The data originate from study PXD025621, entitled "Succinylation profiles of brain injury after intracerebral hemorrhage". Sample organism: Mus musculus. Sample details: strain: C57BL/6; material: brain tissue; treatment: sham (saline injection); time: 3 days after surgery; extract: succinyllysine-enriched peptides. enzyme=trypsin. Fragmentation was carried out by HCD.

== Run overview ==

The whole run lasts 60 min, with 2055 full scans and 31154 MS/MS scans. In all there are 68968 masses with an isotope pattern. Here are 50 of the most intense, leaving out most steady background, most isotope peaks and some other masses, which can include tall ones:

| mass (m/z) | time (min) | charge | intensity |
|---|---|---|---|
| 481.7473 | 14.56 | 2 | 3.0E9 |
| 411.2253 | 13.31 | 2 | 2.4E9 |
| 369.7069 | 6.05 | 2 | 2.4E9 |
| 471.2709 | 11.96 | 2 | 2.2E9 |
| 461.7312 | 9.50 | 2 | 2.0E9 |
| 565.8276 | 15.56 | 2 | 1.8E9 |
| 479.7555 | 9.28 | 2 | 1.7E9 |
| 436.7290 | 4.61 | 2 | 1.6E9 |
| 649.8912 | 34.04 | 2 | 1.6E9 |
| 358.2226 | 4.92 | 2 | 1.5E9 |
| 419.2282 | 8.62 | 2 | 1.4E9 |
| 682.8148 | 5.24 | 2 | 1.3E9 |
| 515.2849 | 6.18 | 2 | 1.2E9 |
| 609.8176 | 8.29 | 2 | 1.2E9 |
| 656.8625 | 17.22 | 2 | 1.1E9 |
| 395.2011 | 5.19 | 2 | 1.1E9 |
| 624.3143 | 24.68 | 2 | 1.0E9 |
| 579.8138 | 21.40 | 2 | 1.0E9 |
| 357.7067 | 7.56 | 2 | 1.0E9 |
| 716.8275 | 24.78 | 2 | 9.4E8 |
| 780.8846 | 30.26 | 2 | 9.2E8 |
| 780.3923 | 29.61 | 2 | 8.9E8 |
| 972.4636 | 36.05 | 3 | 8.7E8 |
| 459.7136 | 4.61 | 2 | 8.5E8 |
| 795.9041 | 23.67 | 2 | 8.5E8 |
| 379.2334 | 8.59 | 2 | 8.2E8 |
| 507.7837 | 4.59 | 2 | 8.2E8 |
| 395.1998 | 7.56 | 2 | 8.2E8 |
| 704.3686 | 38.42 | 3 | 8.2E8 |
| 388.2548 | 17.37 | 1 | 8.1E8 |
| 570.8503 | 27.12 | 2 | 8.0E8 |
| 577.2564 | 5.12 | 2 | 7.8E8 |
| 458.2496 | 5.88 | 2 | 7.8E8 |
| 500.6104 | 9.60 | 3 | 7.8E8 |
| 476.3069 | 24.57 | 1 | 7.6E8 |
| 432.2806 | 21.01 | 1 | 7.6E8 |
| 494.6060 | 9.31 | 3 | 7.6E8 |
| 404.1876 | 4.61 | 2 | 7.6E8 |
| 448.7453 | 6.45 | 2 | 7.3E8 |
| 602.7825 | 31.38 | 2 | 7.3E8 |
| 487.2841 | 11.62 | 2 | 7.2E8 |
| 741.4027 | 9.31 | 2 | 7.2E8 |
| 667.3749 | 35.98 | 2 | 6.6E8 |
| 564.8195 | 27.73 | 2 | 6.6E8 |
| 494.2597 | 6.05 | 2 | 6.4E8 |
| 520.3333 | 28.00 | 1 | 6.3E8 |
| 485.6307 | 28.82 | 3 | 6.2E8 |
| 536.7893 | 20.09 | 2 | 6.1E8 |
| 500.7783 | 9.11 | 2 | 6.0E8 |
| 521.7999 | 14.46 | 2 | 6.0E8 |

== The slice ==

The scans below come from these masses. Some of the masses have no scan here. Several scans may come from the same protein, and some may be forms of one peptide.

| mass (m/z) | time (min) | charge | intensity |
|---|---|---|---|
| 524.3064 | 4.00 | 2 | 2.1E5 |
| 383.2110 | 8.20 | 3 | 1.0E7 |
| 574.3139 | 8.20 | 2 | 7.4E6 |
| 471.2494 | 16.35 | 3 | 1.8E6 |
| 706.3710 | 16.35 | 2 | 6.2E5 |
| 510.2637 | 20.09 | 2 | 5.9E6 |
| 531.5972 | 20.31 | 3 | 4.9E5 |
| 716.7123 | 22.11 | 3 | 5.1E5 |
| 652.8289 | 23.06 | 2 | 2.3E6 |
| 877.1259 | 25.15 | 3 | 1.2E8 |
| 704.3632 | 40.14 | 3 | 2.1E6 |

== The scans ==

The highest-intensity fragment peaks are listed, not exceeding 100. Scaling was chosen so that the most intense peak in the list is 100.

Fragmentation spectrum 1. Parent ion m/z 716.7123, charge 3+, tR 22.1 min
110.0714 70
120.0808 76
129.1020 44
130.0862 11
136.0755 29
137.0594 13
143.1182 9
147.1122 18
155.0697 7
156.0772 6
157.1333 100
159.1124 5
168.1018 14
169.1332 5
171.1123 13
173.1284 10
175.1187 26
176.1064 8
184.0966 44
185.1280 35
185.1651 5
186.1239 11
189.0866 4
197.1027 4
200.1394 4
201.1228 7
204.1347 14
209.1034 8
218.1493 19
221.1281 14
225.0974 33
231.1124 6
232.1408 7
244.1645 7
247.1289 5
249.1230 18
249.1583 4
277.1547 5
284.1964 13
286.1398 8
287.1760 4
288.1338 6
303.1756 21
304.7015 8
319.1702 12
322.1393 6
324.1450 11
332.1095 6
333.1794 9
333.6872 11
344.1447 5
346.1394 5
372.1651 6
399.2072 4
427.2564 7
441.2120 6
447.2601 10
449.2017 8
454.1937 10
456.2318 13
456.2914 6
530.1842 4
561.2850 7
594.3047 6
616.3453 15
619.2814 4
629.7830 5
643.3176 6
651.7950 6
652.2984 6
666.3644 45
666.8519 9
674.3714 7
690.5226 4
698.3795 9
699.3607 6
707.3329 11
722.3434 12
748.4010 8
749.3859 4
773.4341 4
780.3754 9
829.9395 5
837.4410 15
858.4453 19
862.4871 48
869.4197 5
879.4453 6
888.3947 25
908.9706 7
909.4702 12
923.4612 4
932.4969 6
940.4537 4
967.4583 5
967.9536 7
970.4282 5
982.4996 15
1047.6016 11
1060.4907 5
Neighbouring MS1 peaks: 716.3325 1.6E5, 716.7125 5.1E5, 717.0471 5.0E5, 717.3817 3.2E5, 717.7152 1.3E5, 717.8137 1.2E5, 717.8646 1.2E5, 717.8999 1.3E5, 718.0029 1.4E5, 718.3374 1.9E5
Annotation: 157.1333 a2; 120.0808 F immonium; 110.0714 H immonium; 862.4871 y8; 666.3644 y6; 185.1280 b2; 136.0755 Y immonium; 175.1187 y1; 858.4453 y15++; 249.1230 internal FT; 982.4996 y17++; 221.1281 internal FT-CO; 456.2318 y4; 909.4702 y16++ 13C; 319.1702 y3; 186.1239 internal GK; 1047.6016 y10; 333.6872 y6++; 286.1398 internal GK[Succinyl]; 449.2017 internal YGK[Succinyl]; 748.4010 y13++; 908.9706 y16++; 322.1393 internal TGY; 231.1124 internal FT-H2O; 829.9395 y14++
Rank 1: AIFTGYYGK[Succinyl]GKPVPIHGSR, probability 0.90; AIFTGYYGKGK[Succinyl]PVPIHGSR, probability 0.10
Too few site-determining ions to place the modification firmly.
From: 2',3'-cyclic-nucleotide 3'-phosphodiesterase (Cnp, P16330)

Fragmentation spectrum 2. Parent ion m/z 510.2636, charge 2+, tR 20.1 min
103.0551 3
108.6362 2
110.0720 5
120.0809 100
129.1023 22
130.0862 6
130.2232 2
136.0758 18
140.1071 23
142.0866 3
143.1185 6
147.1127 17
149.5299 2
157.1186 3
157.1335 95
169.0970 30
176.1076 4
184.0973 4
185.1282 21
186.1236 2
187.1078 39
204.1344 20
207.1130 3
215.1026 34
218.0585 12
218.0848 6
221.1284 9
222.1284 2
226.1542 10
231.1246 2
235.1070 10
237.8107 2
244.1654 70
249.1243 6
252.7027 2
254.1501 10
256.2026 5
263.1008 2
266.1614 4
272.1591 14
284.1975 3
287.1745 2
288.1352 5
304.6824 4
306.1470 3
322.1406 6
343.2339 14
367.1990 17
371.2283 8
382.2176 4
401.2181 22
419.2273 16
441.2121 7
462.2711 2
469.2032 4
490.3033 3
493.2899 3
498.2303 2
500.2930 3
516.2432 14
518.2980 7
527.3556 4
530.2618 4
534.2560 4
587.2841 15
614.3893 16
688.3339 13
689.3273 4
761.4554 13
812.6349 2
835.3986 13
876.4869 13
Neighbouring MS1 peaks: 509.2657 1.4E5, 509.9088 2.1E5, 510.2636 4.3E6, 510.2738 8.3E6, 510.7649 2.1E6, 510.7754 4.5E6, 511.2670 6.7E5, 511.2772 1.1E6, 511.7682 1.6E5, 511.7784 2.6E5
Annotation: 120.0809 F immonium; 157.1335 a2; 187.1078 y2-NH3; 129.1023 y1-H2O; 185.1282 b2; 204.1344 y2; 136.0758 Y immonium; 367.1990 y3; 147.1127 y1; 419.2273 internal IFTG; 587.2841 y5; 835.3986 y7; 688.3339 y6; 221.1284 internal FT-CO; 322.1406 internal TGY; 249.1243 internal FT; 130.0862 y1-NH3; 288.1352 internal FTG-H2O; 530.2618 y4; 306.1470 internal FTG; 186.1236 y2-H2O
Rank 1: AIFTGYYGK, probability 0.99
From: 2',3'-cyclic-nucleotide 3'-phosphodiesterase (Cnp, P16330)

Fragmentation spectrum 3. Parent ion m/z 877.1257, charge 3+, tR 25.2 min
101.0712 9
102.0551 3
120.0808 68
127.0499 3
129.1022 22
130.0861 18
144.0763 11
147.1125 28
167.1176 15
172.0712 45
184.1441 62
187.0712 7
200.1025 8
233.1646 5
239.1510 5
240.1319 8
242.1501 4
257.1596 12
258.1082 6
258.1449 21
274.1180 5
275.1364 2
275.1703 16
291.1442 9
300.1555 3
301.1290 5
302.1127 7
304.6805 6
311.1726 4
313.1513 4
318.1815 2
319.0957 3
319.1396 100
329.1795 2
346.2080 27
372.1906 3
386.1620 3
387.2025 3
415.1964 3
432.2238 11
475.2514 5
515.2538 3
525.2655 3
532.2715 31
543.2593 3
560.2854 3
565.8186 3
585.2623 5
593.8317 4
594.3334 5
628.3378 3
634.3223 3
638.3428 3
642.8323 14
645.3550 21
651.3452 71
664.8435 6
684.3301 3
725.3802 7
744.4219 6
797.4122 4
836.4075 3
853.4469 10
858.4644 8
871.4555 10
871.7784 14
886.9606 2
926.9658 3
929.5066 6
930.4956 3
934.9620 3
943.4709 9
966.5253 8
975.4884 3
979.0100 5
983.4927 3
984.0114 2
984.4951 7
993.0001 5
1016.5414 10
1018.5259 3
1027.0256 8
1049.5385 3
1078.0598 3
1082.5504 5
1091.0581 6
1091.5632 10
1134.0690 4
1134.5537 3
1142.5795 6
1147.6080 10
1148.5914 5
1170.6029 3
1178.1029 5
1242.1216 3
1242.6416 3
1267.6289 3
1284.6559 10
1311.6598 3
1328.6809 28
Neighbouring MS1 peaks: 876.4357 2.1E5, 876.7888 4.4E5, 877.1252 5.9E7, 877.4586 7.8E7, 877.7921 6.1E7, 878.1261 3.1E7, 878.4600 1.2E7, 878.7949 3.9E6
Annotation: nothing assigned
Rank 1: no peptide assigned

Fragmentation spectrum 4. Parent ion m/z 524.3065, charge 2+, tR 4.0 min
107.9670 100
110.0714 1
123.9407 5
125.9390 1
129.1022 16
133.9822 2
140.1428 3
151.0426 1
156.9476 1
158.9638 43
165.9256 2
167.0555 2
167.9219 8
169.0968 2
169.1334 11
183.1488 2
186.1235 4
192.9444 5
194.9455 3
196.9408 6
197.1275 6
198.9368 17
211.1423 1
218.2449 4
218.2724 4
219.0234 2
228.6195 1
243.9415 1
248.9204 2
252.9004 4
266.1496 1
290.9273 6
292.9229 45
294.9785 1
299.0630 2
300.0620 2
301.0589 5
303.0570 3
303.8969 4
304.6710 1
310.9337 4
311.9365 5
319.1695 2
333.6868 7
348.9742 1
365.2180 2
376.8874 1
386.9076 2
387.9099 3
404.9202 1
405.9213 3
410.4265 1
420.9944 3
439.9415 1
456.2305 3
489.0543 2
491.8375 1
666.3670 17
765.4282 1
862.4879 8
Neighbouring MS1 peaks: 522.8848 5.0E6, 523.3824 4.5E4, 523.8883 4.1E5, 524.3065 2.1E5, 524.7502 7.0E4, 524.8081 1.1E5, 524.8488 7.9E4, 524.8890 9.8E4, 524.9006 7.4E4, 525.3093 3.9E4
Against scan 1, the neutral mass is about 1100.52 Da lighter. The peaks in common include scan 1's y3, y4, y6, y6++ and y8.
Annotation: 666.3670 y6; 862.4879 y8; 333.6868 y6++; 186.1235 b2; 456.2305 y4; 319.1695 y3; 169.0968 b2-NH3; 110.0714 H immonium; 266.1496 b3-NH3; 765.4282 y7
Rank 1: GKPVPIHGSR, probability 0.75; something unlisted, probability 0.25
From: 2',3'-cyclic-nucleotide 3'-phosphodiesterase (Cnp, P16330), if the peptide is right

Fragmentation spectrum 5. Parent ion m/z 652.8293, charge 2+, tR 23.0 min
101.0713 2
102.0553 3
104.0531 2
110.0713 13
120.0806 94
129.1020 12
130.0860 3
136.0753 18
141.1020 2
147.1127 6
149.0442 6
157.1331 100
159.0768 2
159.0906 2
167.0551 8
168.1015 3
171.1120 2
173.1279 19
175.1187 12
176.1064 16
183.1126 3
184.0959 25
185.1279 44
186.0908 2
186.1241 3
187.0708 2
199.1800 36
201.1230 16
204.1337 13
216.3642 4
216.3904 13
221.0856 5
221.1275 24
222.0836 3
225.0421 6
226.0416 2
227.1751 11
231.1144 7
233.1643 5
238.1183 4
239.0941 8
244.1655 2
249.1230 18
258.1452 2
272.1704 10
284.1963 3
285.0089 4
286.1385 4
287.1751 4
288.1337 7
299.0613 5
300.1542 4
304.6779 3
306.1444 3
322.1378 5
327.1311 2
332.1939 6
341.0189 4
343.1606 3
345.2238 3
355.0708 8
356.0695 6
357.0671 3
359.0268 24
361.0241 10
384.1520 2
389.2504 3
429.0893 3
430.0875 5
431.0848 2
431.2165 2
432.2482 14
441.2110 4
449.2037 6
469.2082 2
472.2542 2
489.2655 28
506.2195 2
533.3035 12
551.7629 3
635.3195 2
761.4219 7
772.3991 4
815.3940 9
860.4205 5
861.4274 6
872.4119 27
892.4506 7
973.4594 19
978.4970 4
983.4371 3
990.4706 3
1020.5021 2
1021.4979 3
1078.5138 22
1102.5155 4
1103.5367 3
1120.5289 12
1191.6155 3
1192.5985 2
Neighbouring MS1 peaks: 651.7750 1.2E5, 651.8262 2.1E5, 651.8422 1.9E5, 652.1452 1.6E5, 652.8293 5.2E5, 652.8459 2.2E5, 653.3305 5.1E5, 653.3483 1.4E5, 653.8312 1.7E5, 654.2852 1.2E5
Compared with scan 2, this peptide measures about 285.13 Da heavier. Shared peaks include scan 2's b2, y1 and y2. Shifted by that mass: that scan's y4 to 815.3940 (y6 here), y5 to 872.4119 (y7 here), y6 to 973.4594 (y8 here), y7 to 1120.5289 (y9 here).
Annotation: 157.1331 a2; 120.0806 F immonium; 185.1279 b2; 489.2655 y4; 872.4119 y7; 221.1275 internal FT-CO; 973.4594 y8; 136.0753 Y immonium; 249.1230 internal FT; 432.2482 y3; 204.1337 y2; 1120.5289 y9; 129.1020 y1-H2O; 815.3940 y6; 288.1337 internal FTG-H2O; 231.1144 internal FT-H2O; 147.1127 y1; 332.1939 b3; 449.2037 internal YGK[Succinyl]; 322.1378 internal TGY; 286.1385 internal GK[Succinyl]; 1102.5155 y9-H2O; 186.1241 y2-H2O; 343.1606 internal GK[Succinyl]G; 551.7629 y9-H2O++; 306.1444 internal FTG; 130.0860 y1-NH3; 159.0768 internal TG; 469.2082 internal FTGY; 327.1311 internal YY; 635.3195 b6-H2O; 384.1520 internal GYY; 506.2195 internal YGK[Succinyl]G; 472.2542 b5-H2O; 258.1452 internal GK[Succinyl]-CO
Rank 1: AIFTGYYGK[Succinyl]GK, probability 0.90
From: 2',3'-cyclic-nucleotide 3'-phosphodiesterase (Cnp, P16330)

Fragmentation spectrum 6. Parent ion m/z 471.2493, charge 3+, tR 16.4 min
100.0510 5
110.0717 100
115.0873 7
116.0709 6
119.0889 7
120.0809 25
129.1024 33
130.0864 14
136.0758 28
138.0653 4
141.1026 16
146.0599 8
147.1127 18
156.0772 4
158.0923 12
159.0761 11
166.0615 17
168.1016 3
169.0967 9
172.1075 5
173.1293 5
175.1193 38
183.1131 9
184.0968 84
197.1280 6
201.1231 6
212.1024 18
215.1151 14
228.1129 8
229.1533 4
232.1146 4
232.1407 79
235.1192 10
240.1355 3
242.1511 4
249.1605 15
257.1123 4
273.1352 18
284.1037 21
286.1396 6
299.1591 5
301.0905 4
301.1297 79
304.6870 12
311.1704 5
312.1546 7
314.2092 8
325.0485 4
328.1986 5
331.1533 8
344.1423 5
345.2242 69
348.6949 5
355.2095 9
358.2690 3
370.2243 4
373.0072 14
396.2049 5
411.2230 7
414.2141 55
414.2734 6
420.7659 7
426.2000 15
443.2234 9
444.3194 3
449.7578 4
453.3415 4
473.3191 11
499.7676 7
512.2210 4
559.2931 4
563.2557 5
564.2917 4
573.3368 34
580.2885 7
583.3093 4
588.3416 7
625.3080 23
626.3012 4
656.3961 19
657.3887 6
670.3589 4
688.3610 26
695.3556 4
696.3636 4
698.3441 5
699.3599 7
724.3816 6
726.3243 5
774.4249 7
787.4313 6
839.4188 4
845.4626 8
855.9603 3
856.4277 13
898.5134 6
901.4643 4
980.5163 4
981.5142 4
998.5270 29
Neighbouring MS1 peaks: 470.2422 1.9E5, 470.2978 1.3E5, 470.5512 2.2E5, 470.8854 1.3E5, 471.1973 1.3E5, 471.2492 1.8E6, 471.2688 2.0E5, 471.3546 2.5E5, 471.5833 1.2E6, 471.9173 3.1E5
Annotation: 110.0717 H immonium; 232.1407 y2; 301.1297 internal YH; 345.2242 y3; 414.2141 b3; 175.1193 y1; 573.3368 y4; 998.5270 y8; 136.0758 Y immonium; 688.3610 y5; 625.3080 b5; 212.1024 internal PN; 273.1352 internal YH-CO; 426.2000 internal PNVD; 249.1605 a2; 215.1151 y2-NH3; 158.0923 y1-NH3; 235.1192 internal HP; 499.7676 y8++; 787.4313 y6; 724.3816 b6; 311.1704 internal PNV; 396.2049 b3-H2O; 328.1986 y3-NH3; 981.5142 y8-H2O 13C; 980.5163 y8-H2O; 559.2931 y9-H2O++; 670.3589 y5-H2O
Rank 1: IYHPNVDK[Succinyl]LGR, probability 0.99
From: Ubiquitin-conjugating enzyme E2 N (Ube2n, P61089)

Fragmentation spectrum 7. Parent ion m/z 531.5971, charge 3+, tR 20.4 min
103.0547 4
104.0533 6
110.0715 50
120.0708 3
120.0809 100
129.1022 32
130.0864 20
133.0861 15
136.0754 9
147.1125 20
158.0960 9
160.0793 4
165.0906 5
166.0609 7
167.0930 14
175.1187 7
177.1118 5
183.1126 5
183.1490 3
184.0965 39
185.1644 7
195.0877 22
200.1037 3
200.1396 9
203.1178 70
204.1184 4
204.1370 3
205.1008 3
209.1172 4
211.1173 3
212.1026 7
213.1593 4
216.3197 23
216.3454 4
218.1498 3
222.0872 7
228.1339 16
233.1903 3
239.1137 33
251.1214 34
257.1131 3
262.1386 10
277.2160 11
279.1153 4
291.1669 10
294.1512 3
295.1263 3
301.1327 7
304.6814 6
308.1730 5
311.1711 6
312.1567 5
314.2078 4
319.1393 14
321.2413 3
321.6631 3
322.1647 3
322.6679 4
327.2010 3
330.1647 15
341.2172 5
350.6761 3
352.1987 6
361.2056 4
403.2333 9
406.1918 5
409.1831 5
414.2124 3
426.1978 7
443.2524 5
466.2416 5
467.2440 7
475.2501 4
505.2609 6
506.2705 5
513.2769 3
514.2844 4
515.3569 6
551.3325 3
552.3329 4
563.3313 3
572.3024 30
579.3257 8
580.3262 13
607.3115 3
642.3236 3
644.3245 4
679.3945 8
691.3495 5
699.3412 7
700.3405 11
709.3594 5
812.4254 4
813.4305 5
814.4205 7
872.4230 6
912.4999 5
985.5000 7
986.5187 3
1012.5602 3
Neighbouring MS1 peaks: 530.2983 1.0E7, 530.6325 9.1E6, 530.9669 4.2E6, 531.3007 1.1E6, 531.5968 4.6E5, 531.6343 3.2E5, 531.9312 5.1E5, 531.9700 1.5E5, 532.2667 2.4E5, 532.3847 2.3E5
Annotation: 120.0809 F immonium; 110.0715 H immonium; 251.1214 a2; 129.1022 y1-H2O; 572.3024 y5; 130.0864 y1-NH3; 147.1125 y1; 262.1386 y2; 136.0754 Y immonium; 985.5000 y8; 426.1978 internal PNVD; 505.2609 internal K[Succinyl]IY; 104.0533 M immonium; 311.1711 internal PNV; 872.4230 y7; 709.3594 y6; 691.3495 y6-H2O; 279.1153 b2; 361.2056 y3; 475.2501 y4; 642.3236 internal K[Succinyl]IYH; 607.3115 y9++; 414.2124 internal IYH
Rank 1: FMTK[Succinyl]IYHPNVDK, probability 0.99
From: Ubiquitin-conjugating enzyme E2 N (Ube2n, P61089)

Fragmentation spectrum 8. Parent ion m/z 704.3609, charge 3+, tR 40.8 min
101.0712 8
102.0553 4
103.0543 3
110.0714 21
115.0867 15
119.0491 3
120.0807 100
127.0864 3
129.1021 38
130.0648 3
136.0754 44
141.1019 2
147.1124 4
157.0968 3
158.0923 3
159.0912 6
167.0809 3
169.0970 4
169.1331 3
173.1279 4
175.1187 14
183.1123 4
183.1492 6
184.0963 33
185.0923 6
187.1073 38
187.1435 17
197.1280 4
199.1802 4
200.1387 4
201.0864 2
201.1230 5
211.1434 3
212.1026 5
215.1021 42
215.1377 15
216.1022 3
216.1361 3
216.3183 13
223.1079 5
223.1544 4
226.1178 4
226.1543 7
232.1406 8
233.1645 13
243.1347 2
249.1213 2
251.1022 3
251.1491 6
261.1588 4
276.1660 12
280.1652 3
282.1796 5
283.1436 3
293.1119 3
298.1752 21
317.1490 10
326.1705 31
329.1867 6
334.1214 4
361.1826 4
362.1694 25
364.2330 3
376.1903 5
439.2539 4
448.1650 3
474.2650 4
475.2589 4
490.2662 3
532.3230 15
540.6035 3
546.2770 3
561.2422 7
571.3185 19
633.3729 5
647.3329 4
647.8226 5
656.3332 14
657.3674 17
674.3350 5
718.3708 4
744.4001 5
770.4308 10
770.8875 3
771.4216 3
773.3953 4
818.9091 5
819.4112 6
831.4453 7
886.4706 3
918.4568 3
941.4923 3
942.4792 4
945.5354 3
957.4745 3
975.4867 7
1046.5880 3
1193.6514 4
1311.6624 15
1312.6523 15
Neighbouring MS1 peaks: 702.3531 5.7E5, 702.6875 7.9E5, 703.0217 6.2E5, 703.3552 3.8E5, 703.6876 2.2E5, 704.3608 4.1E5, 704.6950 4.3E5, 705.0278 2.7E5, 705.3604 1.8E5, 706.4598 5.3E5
Annotation: 136.0754 Y immonium; 657.3674 y6; 175.1187 y1; 656.3332 b5-H2O; 975.4867 y10; 561.2422 b4; 831.4453 y8; 329.1867 y6++; 159.0912 W immonium; 674.3350 b5; 376.1903 y3; 744.4001 y7; 773.3953 b6; 334.1214 b2; 918.4568 y9; 448.1650 b3; 957.4745 y10-H2O; 886.4706 b7; 158.0923 y1-NH3
Rank 1: M[Oxidation]WNLIVLSYGSSSPALSNR, probability 0.95
From: Gamma-aminobutyric acid type B receptor subunit 1 (Gabbr1, Q9WV18)

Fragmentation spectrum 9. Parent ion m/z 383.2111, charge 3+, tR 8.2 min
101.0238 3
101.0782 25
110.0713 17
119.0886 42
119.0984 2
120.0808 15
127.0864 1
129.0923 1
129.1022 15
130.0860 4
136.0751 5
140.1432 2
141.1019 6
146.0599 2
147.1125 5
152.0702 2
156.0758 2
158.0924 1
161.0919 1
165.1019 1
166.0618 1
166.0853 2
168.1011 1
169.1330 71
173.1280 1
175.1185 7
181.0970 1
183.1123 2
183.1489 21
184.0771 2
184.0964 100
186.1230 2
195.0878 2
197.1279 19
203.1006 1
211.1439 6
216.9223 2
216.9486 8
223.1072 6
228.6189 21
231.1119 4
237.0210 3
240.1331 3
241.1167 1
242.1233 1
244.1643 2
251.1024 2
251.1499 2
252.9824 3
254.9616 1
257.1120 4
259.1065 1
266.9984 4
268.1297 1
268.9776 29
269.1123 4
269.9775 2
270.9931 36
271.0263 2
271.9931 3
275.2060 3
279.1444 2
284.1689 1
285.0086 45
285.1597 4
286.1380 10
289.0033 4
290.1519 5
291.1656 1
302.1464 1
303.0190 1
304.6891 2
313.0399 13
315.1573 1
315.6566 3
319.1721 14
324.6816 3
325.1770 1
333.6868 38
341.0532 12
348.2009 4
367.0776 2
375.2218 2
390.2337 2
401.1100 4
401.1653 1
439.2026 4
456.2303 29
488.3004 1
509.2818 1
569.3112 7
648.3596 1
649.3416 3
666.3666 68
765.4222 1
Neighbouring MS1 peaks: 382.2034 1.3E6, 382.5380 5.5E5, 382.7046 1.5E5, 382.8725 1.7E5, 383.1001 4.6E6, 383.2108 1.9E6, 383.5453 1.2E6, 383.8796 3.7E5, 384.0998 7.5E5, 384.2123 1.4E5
Relative to scan 1, the neutral mass is about 1000.50 Da lighter. Recurring here: scan 1's y1, y3, y4, y6 and y6++.
Annotation: 666.3666 y6; 333.6868 y6++; 456.2303 y4; 228.6189 y4++; 110.0713 H immonium; 319.1721 y3; 286.1380 b2; 569.3112 y5; 175.1185 y1; 285.1597 y5++; 348.2009 internal PIH; 269.1123 b2-NH3; 439.2026 y4-NH3; 649.3416 y6-NH3; 324.6816 y6-H2O++; 648.3596 y6-H2O; 268.1297 b2-H2O; 325.1770 y6-NH3++; 158.0924 y1-NH3; 302.1464 y3-NH3
Rank 1: GK[Succinyl]PVPIHGSR, probability 0.99
From: 2',3'-cyclic-nucleotide 3'-phosphodiesterase (Cnp, P16330)

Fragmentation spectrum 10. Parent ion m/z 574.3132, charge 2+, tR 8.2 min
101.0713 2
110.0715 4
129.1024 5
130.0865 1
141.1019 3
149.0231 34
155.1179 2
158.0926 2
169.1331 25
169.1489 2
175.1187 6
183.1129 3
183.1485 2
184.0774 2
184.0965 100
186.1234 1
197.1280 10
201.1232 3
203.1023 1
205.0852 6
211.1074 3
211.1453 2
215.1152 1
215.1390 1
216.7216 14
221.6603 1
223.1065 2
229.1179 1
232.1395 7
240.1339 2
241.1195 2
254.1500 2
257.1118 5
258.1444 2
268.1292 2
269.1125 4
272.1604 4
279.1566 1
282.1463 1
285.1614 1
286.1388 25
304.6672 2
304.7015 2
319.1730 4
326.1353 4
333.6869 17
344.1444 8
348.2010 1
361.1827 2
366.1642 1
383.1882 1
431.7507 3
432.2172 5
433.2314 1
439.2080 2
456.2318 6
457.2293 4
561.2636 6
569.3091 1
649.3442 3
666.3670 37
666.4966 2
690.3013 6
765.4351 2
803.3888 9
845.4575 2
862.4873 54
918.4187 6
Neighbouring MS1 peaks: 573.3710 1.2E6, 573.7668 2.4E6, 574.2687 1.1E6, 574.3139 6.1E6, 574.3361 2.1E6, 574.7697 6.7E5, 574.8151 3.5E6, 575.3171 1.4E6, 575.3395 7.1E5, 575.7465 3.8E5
The same neutral mass as scan 9, at another charge and at about the same time. Recurring here: that scan's b2, y1, y3, y4, y5, y5++, y6 and y6++.
Annotation: 862.4873 y8; 666.3670 y6; 286.1388 b2; 333.6869 y6++; 456.2318 y4; 175.1187 y1; 319.1730 y3; 110.0715 H immonium; 269.1125 b2-NH3; 649.3442 y6-NH3; 431.7507 y8++; 765.4351 y7; 158.0926 y1-NH3; 268.1292 b2-H2O; 845.4575 y8-NH3; 258.1444 a2; 439.2080 y4-NH3; 569.3091 y5; 383.1882 b3; 366.1642 b3-NH3; 348.2010 internal PIH; 285.1614 y5++
Rank 1: GK[Succinyl]PVPIHGSR, probability 0.99
From: 2',3'-cyclic-nucleotide 3'-phosphodiesterase (Cnp, P16330)

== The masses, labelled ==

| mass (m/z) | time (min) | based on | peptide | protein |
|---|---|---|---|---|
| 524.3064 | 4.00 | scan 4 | GKPVPIHGSR (uncertain) | Cnp, if the peptide is right |
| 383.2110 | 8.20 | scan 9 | GK[Succinyl]PVPIHGSR | Cnp |
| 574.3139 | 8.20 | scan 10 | GK[Succinyl]PVPIHGSR | Cnp |
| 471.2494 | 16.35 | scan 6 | IYHPNVDK[Succinyl]LGR | Ube2n |
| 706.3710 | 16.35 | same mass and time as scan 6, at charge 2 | IYHPNVDK[Succinyl]LGR | Ube2n |
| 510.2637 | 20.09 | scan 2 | AIFTGYYGK | Cnp |
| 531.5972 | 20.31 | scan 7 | FMTK[Succinyl]IYHPNVDK | Ube2n |
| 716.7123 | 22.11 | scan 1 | AIFTGYYGK[Succinyl]GKPVPIHGSR (site uncertain) | Cnp |
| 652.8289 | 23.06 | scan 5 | AIFTGYYGK[Succinyl]GK | Cnp |
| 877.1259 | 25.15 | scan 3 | unknown | - |
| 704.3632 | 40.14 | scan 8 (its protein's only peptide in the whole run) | M[Oxidation]WNLIVLSYGSSSPALSNR | Gabbr1 (rests on one peptide) |

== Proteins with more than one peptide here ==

- Scans 1, 2, 5, 9 and 10: 4 peptides of 2',3'-cyclic-nucleotide 3'-phosphodiesterase (Cnp, P16330). These scans cover residues 391-409 of its 420 residues. Scan 4 may belong here too.
- Scans 6 and 7: 2 peptides of Ubiquitin-conjugating enzyme E2 N (Ube2n, P61089). These scans cover residues 71-85 of its 152 residues.